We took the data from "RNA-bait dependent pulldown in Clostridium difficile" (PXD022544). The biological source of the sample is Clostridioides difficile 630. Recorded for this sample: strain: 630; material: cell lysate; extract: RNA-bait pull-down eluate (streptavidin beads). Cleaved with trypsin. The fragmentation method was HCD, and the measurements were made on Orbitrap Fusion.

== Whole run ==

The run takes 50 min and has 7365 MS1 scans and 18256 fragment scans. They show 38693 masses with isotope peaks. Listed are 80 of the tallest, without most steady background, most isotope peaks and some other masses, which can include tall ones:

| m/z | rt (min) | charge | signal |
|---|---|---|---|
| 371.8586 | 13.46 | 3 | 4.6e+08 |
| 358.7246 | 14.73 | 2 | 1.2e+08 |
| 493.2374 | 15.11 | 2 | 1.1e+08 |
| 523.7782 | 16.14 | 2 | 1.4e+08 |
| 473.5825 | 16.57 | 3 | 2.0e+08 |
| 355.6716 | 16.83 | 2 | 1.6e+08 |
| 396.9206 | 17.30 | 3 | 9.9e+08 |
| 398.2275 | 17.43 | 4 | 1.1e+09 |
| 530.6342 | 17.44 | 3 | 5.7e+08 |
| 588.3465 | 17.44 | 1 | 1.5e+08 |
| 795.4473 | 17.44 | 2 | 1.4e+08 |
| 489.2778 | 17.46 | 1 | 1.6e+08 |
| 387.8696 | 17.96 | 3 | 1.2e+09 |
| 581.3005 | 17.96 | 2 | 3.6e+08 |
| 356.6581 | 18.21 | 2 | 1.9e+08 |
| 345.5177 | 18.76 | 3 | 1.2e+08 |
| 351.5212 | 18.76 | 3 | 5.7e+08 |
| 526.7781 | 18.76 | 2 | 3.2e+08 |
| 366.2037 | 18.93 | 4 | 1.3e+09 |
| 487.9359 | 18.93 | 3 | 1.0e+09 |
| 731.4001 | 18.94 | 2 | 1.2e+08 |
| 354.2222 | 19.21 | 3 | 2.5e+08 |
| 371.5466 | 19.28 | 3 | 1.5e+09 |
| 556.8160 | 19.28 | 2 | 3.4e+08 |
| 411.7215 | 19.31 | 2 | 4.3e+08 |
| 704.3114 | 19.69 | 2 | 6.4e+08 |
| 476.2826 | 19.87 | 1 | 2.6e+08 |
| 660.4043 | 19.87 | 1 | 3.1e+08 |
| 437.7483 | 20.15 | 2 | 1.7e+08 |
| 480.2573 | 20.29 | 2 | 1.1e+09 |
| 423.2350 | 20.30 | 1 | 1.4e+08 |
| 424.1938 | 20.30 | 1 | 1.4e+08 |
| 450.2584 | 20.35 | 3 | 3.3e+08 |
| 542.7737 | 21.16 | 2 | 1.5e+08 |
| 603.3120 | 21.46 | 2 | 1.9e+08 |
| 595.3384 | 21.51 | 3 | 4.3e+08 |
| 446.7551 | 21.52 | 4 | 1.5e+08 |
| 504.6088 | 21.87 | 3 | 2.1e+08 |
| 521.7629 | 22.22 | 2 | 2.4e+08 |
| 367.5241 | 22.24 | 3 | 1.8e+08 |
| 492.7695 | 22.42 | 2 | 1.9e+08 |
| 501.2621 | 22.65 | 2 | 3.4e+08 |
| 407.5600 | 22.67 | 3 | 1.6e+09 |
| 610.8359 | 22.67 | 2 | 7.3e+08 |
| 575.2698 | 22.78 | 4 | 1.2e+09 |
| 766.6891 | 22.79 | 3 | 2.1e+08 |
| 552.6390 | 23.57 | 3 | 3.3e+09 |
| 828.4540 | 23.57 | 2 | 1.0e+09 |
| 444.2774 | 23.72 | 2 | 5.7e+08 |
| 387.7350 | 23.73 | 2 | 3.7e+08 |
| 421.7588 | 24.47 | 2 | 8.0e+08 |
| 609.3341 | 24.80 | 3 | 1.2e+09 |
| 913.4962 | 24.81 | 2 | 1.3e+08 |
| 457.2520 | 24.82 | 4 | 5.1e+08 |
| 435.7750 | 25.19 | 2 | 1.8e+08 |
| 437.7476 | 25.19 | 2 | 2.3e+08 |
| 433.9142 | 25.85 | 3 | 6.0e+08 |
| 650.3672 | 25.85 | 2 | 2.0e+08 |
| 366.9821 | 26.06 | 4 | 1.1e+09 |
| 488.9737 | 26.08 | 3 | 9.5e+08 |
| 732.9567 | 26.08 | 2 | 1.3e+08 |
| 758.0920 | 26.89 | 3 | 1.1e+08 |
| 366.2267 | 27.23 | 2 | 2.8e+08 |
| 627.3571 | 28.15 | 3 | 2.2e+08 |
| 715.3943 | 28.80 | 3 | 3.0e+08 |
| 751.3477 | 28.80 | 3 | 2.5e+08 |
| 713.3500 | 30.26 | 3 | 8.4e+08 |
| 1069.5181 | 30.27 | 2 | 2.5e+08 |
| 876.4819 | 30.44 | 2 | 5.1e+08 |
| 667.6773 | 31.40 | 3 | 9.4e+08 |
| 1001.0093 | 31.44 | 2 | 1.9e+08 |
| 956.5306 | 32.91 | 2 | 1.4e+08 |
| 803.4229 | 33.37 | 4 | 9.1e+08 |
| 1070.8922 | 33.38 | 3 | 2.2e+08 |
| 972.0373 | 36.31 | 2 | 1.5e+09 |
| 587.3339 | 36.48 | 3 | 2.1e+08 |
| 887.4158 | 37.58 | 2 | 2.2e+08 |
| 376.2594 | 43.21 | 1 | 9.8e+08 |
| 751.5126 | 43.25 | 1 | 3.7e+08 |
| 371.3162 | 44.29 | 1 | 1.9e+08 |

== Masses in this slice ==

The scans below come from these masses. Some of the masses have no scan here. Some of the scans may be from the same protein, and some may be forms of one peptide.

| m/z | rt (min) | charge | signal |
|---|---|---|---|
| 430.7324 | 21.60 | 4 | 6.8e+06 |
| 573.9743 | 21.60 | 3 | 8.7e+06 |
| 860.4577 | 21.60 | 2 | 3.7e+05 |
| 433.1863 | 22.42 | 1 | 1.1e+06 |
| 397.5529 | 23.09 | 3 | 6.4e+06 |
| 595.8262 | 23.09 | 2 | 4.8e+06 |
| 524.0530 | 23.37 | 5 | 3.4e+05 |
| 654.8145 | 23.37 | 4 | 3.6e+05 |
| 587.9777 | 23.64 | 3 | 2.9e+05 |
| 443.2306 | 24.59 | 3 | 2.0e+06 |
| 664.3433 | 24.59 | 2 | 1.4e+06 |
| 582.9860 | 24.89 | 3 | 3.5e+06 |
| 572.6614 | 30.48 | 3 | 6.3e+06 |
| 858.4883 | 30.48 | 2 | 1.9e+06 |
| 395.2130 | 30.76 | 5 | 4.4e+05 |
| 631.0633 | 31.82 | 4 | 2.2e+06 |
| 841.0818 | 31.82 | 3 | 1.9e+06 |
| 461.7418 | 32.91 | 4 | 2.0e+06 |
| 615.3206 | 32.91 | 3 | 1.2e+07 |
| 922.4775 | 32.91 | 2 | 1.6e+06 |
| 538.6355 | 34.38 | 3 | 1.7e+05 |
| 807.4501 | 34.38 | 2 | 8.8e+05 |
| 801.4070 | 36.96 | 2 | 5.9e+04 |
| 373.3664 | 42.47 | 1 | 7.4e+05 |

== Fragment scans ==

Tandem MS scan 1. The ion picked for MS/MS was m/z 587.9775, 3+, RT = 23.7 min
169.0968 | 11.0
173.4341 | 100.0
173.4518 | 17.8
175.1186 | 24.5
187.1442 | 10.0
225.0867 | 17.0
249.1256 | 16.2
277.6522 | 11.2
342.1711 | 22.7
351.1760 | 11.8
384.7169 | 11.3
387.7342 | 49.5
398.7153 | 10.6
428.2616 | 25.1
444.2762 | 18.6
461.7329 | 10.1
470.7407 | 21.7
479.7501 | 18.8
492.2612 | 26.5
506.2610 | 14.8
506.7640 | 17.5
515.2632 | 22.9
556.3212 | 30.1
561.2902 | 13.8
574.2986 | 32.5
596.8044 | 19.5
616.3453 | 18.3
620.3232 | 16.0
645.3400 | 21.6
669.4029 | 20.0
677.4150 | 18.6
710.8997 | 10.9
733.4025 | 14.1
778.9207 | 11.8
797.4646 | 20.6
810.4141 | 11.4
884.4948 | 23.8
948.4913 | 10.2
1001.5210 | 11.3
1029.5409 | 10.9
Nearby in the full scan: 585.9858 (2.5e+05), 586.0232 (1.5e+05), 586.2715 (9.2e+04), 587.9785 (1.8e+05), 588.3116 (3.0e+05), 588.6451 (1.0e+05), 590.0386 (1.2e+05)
Call: (ac)-VHRHELSGALQGLM(ox)R, moderate
Source protein: Threonine--tRNA ligase (thrS, Q189B8), if the peptide is right
Ion assignments:
175.1186	y1
277.6522	b4-H2O++
342.1711	b5-H2O++
351.1760	b5++
398.7153	b6-H2O++
428.2616	y4-CH4SO
470.7407	b8-H2O++
479.7501	b8++
492.2612	y4
506.2610	b9-H2O++
506.7640	b9-H2O++ isotope
515.2632	b9++
556.3212	y5-CH4SO
620.3232	y5
669.4029	y6-CH4SO
733.4025	y6
797.4646	y8-CH4SO
884.4948	y9-CH4SO
948.4913	y9
1001.5210	a9
1029.5409	b9

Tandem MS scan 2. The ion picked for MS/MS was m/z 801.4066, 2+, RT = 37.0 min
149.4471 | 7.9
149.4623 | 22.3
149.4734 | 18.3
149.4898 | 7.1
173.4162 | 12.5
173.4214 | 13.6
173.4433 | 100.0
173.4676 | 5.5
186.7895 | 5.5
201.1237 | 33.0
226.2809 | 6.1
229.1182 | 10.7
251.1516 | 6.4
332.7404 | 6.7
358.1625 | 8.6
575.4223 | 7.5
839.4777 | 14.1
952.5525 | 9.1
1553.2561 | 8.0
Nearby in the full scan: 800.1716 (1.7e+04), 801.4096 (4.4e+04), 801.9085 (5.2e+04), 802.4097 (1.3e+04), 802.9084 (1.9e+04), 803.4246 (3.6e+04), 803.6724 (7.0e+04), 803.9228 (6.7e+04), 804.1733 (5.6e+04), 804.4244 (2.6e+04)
Call: DLEEYLHLLEEAK, strong
Source protein: Threonine--tRNA ligase (thrS, Q189B8)
Ion assignments:
201.1237	a2
229.1182	b2
358.1625	b3
839.4777	y7
952.5525	y8

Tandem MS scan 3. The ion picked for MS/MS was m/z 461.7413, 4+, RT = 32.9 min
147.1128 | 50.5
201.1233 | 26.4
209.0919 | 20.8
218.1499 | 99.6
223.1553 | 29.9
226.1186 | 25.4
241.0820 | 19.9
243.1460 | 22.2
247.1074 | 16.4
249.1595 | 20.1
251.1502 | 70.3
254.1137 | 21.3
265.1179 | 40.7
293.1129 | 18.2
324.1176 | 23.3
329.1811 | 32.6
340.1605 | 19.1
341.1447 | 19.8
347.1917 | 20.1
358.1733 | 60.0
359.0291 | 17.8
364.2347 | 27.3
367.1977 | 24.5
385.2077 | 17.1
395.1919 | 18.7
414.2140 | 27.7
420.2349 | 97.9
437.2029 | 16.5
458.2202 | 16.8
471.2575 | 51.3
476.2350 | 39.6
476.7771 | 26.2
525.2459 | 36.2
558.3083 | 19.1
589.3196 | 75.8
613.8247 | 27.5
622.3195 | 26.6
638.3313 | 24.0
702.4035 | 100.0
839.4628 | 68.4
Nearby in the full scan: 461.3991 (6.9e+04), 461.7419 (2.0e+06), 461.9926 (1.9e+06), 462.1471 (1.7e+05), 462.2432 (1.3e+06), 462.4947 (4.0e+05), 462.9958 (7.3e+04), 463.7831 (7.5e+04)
Call: NKDLEEYLHLLEEAK, very strong
Source protein: Threonine--tRNA ligase (thrS, Q189B8)
Ion assignments:
147.1128	y1
201.1233	y2-NH3
218.1499	y2
223.1553	internal LH-CO
226.1186	b2-NH3
243.1460	b2
251.1502	internal LH
265.1179	internal EY-CO
293.1129	internal EY
329.1811	y3-H2O
340.1605	b3-H2O
341.1447	b3-NH3
347.1917	y3
358.1733	b3
364.2347	internal LHL
414.2140	internal YLH
420.2349	y7++
458.2202	y4-H2O
471.2575	b4
476.2350	y4
476.7771	y8++
558.3083	y9++
589.3196	y5
613.8247	y10-H2O++
702.4035	y6
839.4628	y7

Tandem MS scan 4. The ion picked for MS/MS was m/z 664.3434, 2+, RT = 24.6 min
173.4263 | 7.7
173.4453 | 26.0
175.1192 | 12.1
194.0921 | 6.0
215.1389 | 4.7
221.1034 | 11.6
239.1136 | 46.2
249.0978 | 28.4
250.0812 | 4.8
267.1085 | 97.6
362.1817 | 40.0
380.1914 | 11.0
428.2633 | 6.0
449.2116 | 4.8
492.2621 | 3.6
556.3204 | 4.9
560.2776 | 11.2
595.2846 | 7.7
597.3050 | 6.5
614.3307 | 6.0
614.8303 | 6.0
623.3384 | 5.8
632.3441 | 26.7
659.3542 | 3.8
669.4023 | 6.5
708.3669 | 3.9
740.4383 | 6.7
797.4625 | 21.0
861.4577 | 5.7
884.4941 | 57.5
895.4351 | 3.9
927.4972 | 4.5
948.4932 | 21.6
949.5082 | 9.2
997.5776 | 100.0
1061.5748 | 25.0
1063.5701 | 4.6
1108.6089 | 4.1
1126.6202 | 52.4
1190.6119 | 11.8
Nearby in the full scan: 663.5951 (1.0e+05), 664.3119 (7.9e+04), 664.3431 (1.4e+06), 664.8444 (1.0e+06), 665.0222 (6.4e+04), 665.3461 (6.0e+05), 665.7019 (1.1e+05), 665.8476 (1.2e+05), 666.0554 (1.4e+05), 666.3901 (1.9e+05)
Call: HELSGALQGLM(ox)R, very strong
Source protein: Threonine--tRNA ligase (thrS, Q189B8)
Ion assignments:
175.1192	y1
239.1136	a2
249.0978	b2-H2O
267.1085	b2
362.1817	b3-H2O
380.1914	b3
428.2633	y4-CH4SO
449.2116	b4-H2O
492.2621	y4
556.3204	y5-CH4SO
595.2846	b6
632.3441	precursor-CH4SO++
669.4023	y6-CH4SO
708.3669	b7
740.4383	y7-CH4SO
797.4625	y8-CH4SO
861.4577	y8
884.4941	y9-CH4SO
948.4932	y9
997.5776	y10-CH4SO
1061.5748	y10
1126.6202	y11-CH4SO
1190.6119	y11

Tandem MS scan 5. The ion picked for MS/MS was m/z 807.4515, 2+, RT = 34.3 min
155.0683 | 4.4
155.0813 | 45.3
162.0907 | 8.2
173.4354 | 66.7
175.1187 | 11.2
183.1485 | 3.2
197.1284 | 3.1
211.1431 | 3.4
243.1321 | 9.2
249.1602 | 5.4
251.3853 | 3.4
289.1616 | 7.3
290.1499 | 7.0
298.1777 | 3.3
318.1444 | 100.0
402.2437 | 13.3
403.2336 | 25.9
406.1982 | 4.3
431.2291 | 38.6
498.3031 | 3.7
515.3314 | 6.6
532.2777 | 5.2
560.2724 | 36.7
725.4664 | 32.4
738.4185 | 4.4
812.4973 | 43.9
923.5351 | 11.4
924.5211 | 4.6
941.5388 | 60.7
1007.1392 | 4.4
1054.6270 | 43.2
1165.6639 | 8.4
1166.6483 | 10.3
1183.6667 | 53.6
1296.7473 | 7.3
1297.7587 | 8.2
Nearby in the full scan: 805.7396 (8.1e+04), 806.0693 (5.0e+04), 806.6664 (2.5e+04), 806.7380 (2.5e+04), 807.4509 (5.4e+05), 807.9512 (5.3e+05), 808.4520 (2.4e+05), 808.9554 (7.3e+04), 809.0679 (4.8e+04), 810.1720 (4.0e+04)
Call: (+26)-AGYIEIESPIILNR, strong
Source protein: Threonine--tRNA ligase (thrS, Q189B8)
Ion assignments:
155.0813	b2
175.1187	y1
183.1485	internal PI-CO
211.1431	internal PI
243.1321	internal IE
289.1616	y2
290.1499	a3
298.1777	internal SPI
318.1444	b3
402.2437	y3
403.2336	a4
406.1982	internal YIE
431.2291	b4
498.3031	y4-NH3
515.3314	y4
532.2777	a5
560.2724	b5
725.4664	y6
812.4973	y7
923.5351	y8-H2O
924.5211	y8-NH3
941.5388	y8
1054.6270	y9
1165.6639	y10-H2O
1166.6483	y10-NH3
1183.6667	y10
1296.7473	y11
1297.7587	y11 isotope

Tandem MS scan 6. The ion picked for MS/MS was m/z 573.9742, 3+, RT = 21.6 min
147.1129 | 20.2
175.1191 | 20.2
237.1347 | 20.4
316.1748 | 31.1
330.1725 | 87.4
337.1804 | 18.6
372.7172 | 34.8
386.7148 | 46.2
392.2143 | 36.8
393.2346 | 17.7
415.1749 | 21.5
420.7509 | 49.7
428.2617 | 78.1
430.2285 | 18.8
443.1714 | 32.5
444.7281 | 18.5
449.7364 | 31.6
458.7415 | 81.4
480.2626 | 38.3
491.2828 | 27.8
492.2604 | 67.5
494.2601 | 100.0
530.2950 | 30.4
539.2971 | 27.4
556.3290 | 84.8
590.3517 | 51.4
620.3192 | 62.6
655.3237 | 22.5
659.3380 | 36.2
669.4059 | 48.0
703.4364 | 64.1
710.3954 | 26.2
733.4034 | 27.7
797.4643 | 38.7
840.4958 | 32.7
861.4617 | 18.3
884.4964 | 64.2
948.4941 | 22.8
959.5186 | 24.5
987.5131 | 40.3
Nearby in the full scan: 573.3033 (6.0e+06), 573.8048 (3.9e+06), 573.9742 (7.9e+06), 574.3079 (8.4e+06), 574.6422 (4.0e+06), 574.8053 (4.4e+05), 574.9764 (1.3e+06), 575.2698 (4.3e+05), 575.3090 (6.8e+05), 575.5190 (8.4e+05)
Compared with scan 4, the neutral mass is about 392.23 Da heavier. Shared peaks include scan 4's y1, y4, y8 and y9. Shifted by that mass: scan 4's b2 to 659.3380 (b5 here), b6 to 987.5131 (b9 here).
Call: VHRHELSGALQGLM(ox)R, very strong
Source protein: Threonine--tRNA ligase (thrS, Q189B8)
Ion assignments:
175.1191	y1
237.1347	b2
330.1725	b5++
386.7148	b6++
393.2346	b3
428.2617	y4-CH4SO
430.2285	b7++
449.7364	b8-H2O++
458.7415	b8++
492.2604	y4
494.2601	b9++
530.2950	b4
620.3192	y5
659.3380	b5
669.4059	y6-CH4SO
733.4034	y6
797.4643	y8-CH4SO
861.4617	y8
884.4964	y9-CH4SO
948.4941	y9
959.5186	a9
987.5131	b9

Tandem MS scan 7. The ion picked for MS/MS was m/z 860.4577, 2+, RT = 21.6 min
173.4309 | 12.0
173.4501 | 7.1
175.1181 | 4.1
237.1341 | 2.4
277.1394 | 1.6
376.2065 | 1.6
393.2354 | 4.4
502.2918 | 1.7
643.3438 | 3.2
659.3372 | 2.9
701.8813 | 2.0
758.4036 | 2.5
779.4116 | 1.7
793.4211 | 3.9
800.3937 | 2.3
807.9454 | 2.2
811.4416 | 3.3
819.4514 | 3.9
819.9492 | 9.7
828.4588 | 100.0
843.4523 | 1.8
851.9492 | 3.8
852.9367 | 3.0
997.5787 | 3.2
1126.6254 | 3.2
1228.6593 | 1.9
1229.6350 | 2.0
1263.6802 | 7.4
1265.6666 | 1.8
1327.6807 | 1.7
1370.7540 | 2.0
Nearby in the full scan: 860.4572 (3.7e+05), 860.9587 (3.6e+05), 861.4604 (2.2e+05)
The same neutral mass as scan 6, at another charge and at about the same time. The peaks in common include that scan's b2, b3, b5 and y1.
Call: VHRHELSGALQGLM(ox)R, strong
Source protein: Threonine--tRNA ligase (thrS, Q189B8)
Ion assignments:
175.1181	y1
237.1341	b2
376.2065	b3-NH3
393.2354	b3
643.3438	b12++
659.3372	b5
828.4588	precursor-CH4SO++
851.9492	precursor-NH3++
997.5787	y10-CH4SO
1126.6254	y11-CH4SO
1228.6593	b11
1263.6802	y12-CH4SO
1327.6807	y12

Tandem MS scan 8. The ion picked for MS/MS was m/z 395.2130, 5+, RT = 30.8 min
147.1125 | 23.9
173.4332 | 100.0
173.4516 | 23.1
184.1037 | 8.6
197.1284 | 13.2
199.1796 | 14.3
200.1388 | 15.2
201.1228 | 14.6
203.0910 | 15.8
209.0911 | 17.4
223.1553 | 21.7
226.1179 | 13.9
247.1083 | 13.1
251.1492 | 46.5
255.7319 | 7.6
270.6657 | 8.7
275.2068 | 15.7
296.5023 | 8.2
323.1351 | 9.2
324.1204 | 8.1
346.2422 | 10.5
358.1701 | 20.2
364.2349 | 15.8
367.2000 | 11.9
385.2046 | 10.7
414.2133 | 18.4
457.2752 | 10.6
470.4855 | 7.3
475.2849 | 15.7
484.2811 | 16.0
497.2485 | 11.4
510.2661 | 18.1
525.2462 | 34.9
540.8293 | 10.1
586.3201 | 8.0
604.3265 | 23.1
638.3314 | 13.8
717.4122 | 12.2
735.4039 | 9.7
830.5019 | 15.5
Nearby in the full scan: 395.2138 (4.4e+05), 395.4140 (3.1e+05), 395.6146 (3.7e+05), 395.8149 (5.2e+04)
Relative to scan 3, this peptide measures about 128.09 Da heavier. Shared peaks include that scan's b3 and y1. Moved by the same mass: scan 3's y2 to 346.2422 (y3 here), y3 to 475.2849 (y4 here), y4 to 604.3265 (y5 here), y5 to 717.4122 (y6 here), y6 to 830.5019 (y7 here).
Call: NKDLEEYLHLLEEAKK, very strong
Source protein: Threonine--tRNA ligase (thrS, Q189B8)
Ion assignments:
147.1125	y1
226.1179	b2-NH3
275.2068	y2
346.2422	y3
358.1701	b3
364.2349	internal LHL
414.2133	internal YLH
457.2752	y4-H2O
475.2849	y4
484.2811	y8++
540.8293	y9++
586.3201	y5-H2O
604.3265	y5
717.4122	y6
830.5019	y7

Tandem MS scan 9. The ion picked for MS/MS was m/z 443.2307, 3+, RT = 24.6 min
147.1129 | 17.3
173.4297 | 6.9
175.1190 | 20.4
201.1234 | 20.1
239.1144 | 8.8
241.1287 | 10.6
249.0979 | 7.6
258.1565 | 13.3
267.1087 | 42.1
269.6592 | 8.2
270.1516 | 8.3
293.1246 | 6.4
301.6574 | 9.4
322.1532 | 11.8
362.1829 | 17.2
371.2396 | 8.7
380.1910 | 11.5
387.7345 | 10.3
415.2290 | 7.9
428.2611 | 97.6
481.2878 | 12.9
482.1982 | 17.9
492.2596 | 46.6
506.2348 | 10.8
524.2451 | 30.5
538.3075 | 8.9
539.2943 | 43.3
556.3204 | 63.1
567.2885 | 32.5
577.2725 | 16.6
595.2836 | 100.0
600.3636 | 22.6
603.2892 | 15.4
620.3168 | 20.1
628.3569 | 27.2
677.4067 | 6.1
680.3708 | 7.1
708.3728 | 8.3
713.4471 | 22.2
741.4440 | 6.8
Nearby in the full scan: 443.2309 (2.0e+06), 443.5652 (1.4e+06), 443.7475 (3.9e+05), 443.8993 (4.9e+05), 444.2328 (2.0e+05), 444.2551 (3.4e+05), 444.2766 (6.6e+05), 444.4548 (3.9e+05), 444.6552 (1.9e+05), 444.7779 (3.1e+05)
Same neutral mass as scan 4, in a different charge state and at about the same time. The peaks in common include that scan's b2, b3, b6, b7, y1 and y4.
Call: HELSGALQGLM(ox)R, very strong
Source protein: Threonine--tRNA ligase (thrS, Q189B8)
Ion assignments:
175.1190	y1
201.1234	internal LS
239.1144	a2
249.0979	b2-H2O
258.1565	y2-CH4SO
267.1087	b2
322.1532	y2
362.1829	b3-H2O
371.2396	y3-CH4SO
380.1910	b3
428.2611	y4-CH4SO
492.2596	y4
506.2348	b5-H2O
524.2451	b5
556.3204	y5-CH4SO
567.2885	a6
577.2725	b6-H2O
595.2836	b6
603.2892	y5-NH3
620.3168	y5
680.3708	a7
708.3728	b7

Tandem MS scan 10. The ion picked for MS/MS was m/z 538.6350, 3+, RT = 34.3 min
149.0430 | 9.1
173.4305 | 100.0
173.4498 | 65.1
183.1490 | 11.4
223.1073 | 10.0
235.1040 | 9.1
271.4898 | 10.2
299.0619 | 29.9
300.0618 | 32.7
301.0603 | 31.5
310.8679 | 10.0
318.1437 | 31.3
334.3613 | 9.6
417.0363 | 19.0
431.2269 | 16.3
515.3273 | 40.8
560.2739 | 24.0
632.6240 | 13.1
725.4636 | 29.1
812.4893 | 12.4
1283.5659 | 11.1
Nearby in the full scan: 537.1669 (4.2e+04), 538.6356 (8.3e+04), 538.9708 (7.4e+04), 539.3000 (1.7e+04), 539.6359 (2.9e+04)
Call: (+26)-AGYIEIESPIILNR, weak
Source protein: Threonine--tRNA ligase (thrS, Q189B8), if the peptide is right
Ion assignments:
318.1437	b3
431.2269	b4
515.3273	y4
560.2739	b5
725.4636	y6
812.4893	y7

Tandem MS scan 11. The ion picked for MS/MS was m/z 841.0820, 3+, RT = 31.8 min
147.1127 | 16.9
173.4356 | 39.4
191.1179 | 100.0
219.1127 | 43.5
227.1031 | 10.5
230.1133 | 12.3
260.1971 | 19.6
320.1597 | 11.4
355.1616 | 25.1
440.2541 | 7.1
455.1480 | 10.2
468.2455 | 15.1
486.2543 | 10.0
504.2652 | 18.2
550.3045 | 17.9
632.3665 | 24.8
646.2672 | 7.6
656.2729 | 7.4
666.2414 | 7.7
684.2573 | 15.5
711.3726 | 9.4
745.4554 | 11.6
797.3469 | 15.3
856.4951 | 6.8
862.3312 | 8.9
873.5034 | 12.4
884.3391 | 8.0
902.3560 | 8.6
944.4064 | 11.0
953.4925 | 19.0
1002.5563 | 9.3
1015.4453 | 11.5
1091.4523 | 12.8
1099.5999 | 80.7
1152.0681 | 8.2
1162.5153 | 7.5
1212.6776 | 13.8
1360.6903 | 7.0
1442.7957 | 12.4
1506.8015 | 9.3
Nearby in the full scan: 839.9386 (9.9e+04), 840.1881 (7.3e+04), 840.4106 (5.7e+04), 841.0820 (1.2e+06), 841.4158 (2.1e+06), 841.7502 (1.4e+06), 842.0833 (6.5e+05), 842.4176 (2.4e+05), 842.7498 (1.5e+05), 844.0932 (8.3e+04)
Call: AFTQDDSHIFM(ox)LPEQIKDEIK, very strong
Source protein: Threonine--tRNA ligase (thrS, Q189B8)
Ion assignments:
147.1127	y1
191.1179	a2
219.1127	b2
227.1031	internal PE
230.1133	internal TQ
260.1971	y2
320.1597	b3
355.1616	internal PEQ
468.2455	internal LPEQ
486.2543	y4-H2O
504.2652	y4
550.3045	y9++
632.3665	y5
646.2672	b11-H2O++
745.4554	y6
873.5034	y7
902.3560	b8
1002.5563	y8
1015.4453	b9
1099.5999	y9
1152.0681	y19++
1162.5153	b10
1212.6776	y10
1442.7957	y12-CH4SO
1506.8015	y12

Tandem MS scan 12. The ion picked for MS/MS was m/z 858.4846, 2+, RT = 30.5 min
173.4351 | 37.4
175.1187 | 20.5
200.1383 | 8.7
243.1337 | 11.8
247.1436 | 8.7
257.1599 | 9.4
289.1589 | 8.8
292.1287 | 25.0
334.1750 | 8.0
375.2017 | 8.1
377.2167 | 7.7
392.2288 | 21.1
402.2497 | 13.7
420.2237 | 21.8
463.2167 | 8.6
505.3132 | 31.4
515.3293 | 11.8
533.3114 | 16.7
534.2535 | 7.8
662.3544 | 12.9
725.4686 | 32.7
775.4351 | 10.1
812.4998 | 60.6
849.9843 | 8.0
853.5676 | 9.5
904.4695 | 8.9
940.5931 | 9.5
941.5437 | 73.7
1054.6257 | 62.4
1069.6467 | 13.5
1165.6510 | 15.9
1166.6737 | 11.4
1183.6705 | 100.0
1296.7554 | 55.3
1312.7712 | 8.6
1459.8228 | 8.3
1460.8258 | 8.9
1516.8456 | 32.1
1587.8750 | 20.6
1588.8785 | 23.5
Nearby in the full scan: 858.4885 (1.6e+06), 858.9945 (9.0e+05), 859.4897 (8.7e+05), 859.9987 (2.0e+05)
Relative to scan 5, the neutral mass is about 102.07 Da heavier. Shared peaks include scan 5's y3, y4, y6, y7, y8, y9, y10 and y11. Shifted by that mass: that scan's b5 to 662.3544 (b6 here).
Call: KAGYIEIESPIILNR, very strong
Source protein: Threonine--tRNA ligase (thrS, Q189B8)
Ion assignments:
175.1187	y1
200.1383	b2
243.1337	internal IE
257.1599	b3
289.1589	y2
292.1287	internal AGY
334.1750	internal GYI
392.2288	a4
402.2497	y3
420.2237	b4
463.2167	internal GYIE
505.3132	a5
515.3293	y4
533.3114	b5
662.3544	b6
725.4686	y6
775.4351	b7
812.4998	y7
849.9843	precursor-NH3++
904.4695	b8
941.5437	y8
1054.6257	y9
1165.6510	y10-H2O
1183.6705	y10
1296.7554	y11
1459.8228	y12
1460.8258	y12 isotope
1516.8456	y13
1587.8750	y14
1588.8785	y14 isotope

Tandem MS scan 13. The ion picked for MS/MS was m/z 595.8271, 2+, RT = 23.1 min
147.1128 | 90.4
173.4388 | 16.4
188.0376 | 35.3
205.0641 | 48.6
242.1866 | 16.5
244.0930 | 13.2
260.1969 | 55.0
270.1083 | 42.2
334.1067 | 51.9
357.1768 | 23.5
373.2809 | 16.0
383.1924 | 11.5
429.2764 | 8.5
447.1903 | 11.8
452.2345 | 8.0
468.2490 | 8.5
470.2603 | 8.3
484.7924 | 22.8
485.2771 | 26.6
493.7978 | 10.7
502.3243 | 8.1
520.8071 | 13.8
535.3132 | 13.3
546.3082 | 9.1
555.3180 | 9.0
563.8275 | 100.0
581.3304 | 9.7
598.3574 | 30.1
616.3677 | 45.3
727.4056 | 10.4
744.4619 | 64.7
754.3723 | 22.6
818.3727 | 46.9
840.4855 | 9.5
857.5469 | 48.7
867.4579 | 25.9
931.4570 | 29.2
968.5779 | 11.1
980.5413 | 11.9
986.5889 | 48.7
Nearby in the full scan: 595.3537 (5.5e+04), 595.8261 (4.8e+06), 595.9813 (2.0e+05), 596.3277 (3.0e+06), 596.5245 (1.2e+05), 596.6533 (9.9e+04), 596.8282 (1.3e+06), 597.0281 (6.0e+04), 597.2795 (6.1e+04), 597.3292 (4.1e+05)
Call: GM(ox)ELKNELLK, very strong
Source protein: Threonine--tRNA ligase (thrS, Q189B8)
Ion assignments:
147.1128	y1
205.0641	b2
242.1866	y2-H2O
244.0930	internal NE
260.1969	y2
270.1083	b3-CH4SO
334.1067	b3
357.1768	internal NEL
373.2809	y3
383.1924	b4-CH4SO
429.2764	y7++
447.1903	b4
470.2603	internal NELL
484.7924	y8-H2O++
493.7978	y8++
502.3243	y4
563.8275	precursor-CH4SO++
598.3574	y5-H2O
616.3677	y5
744.4619	y6
754.3723	b7-CH4SO
818.3727	b7
857.5469	y7
867.4579	b8-CH4SO
931.4570	b8
968.5779	y8-H2O
980.5413	b9-CH4SO
986.5889	y8

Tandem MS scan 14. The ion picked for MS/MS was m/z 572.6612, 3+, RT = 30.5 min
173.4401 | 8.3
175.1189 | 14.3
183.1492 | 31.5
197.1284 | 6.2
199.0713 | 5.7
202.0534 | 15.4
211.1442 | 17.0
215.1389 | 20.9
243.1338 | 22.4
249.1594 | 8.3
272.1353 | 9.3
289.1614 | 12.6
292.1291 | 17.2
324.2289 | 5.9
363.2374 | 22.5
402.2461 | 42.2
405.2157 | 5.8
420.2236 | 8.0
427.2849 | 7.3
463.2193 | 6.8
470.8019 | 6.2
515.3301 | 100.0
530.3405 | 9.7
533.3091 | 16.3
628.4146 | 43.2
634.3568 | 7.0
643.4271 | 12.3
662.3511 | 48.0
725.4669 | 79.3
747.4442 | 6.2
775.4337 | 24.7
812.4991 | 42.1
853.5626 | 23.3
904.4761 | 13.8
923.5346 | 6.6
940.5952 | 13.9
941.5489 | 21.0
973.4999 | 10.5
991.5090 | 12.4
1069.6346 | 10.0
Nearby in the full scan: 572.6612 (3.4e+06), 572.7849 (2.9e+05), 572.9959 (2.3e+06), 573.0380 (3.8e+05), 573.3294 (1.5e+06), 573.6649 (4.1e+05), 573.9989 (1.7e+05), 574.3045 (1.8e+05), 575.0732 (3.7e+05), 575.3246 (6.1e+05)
Same neutral mass as scan 12, in a different charge state and at about the same time. Shared peaks include scan 12's b8, y1, y2, y3, y4, y6, y7 and y8.
Call: KAGYIEIESPIILNR, very strong
Source protein: Threonine--tRNA ligase (thrS, Q189B8)
Ion assignments:
175.1189	y1
183.1492	internal PI-CO
211.1442	internal PI
215.1389	internal IE-CO
243.1338	internal IE
272.1353	y2-NH3
289.1614	y2
292.1291	internal AGY
324.2289	internal PII
363.2374	y6++
402.2461	y3
405.2157	internal AGYI
420.2236	b4
463.2193	internal GYIE
515.3301	y4
533.3091	b5
628.4146	y5
634.3568	a6
662.3511	b6
725.4669	y6
747.4442	a7
775.4337	b7
812.4991	y7
904.4761	b8
923.5346	y8-H2O
941.5489	y8
973.4999	b9-H2O
991.5090	b9

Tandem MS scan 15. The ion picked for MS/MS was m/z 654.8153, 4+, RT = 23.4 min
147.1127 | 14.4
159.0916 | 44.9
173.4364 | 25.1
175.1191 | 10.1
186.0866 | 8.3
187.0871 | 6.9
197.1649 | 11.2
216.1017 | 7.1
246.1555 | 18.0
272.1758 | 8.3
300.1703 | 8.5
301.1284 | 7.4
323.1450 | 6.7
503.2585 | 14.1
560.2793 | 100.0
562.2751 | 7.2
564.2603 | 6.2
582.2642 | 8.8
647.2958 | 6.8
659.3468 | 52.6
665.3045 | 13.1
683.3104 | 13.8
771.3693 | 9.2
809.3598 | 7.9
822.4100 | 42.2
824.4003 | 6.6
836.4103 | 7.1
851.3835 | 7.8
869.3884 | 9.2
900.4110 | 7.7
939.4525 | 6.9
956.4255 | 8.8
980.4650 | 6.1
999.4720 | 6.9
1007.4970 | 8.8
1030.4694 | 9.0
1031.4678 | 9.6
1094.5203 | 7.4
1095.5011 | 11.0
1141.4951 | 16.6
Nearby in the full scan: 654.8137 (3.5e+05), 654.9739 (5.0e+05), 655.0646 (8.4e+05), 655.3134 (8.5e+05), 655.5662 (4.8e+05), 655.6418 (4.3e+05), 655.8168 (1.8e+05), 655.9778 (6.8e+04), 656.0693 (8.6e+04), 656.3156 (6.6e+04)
Call: KLWETSGHWYHYKENM(ox)YTVK, strong
Source protein: Threonine--tRNA ligase (thrS, Q189B8)
Ion assignments:
147.1127	y1
159.0916	imm W
771.3693	y6
836.4103	y7-CH4SO
900.4110	y7
980.4650	b15++
1030.4694	y16++
Likely interfering peptide: NAHSATTWSGQYVGGAEAR/3 at m/z 654.97, with y1 175.1191, b2 186.0866, y2 246.1555, b3 323.1450, y5 503.2585, y6 560.2793, b6 582.2642, y7 659.3468, b7 683.3104, y8 822.4100, b8 869.3884, b9 956.4255, y11 1094.5203, b11 1141.4951

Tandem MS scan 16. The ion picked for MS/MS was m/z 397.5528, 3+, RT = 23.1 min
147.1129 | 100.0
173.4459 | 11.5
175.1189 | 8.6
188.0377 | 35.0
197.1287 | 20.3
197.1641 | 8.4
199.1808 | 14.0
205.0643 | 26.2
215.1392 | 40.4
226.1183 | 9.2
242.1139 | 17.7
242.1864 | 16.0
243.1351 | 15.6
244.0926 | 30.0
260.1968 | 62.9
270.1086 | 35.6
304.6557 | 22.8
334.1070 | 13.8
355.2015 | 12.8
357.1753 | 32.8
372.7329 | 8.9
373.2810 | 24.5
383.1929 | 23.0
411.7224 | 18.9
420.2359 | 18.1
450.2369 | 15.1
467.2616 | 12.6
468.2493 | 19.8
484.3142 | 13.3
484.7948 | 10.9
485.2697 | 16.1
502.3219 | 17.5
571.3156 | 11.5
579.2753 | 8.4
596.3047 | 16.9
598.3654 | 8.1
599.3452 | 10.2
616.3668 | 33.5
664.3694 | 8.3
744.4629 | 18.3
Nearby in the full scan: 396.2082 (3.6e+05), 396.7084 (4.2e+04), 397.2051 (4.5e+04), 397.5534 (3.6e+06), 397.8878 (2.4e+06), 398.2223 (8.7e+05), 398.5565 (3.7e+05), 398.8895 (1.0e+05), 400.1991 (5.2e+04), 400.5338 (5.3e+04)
Same neutral mass as scan 13, in a different charge state and at about the same time. Recurring here: scan 13's b2, b3, y1, y2, y3, y4, y5 and y6.
Call: GM(ox)ELKNELLK, very strong
Source protein: Threonine--tRNA ligase (thrS, Q189B8)
Ion assignments:
147.1129	y1
205.0643	b2
215.1392	internal EL-CO
242.1864	y2-H2O
243.1351	internal EL
244.0926	internal NE
260.1968	y2
270.1086	b3-CH4SO
334.1070	b3
357.1753	internal NEL
372.7329	y6++
373.2810	y3
383.1929	b4-CH4SO
484.3142	y4-H2O
484.7948	y8-H2O++
485.2697	internal ELKN
502.3219	y4
599.3452	y5-NH3
616.3668	y5
744.4629	y6

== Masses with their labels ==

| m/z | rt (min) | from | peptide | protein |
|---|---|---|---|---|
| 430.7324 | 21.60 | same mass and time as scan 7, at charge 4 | VHRHELSGALQGLM(ox)R | thrS |
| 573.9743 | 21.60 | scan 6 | VHRHELSGALQGLM(ox)R | thrS |
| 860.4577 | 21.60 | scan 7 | VHRHELSGALQGLM(ox)R | thrS |
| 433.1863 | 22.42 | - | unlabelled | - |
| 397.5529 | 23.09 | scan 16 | GM(ox)ELKNELLK | thrS |
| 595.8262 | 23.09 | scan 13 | GM(ox)ELKNELLK | thrS |
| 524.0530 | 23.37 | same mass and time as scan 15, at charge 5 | KLWETSGHWYHYKENM(ox)YTVK | thrS |
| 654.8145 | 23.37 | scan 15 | KLWETSGHWYHYKENM(ox)YTVK | thrS |
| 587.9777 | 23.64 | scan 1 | (ac)-VHRHELSGALQGLM(ox)R (uncertain) | thrS, if the peptide is right |
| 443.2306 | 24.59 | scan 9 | HELSGALQGLM(ox)R | thrS |
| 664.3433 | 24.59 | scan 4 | HELSGALQGLM(ox)R | thrS |
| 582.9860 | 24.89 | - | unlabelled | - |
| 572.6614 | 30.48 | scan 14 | KAGYIEIESPIILNR | thrS |
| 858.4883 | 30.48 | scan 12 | KAGYIEIESPIILNR | thrS |
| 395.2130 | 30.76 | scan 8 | NKDLEEYLHLLEEAKK | thrS |
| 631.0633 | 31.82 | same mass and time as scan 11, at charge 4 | AFTQDDSHIFM(ox)LPEQIKDEIK | thrS |
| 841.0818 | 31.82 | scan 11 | AFTQDDSHIFM(ox)LPEQIKDEIK | thrS |
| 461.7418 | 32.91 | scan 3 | NKDLEEYLHLLEEAK | thrS |
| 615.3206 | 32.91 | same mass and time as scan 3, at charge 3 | NKDLEEYLHLLEEAK | thrS |
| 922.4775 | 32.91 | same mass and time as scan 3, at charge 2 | NKDLEEYLHLLEEAK | thrS |
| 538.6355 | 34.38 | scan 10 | (+26)-AGYIEIESPIILNR (only a guess) | thrS, if the peptide is right |
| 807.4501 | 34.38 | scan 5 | (+26)-AGYIEIESPIILNR | thrS |
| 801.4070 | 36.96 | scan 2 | DLEEYLHLLEEAK | thrS |
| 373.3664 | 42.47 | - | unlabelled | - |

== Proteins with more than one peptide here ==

- Scans 2, 3, 4, 5, 6, 7, 8, 9, 11, 12, 13, 14, 15 and 16: 10 peptides of Threonine--tRNA ligase (thrS, Q189B8). These scans cover residues 225-240, 269-278, 286-320, 360-374 and 377-397 of its 639 residues. Scans 1 and 10 may belong here too.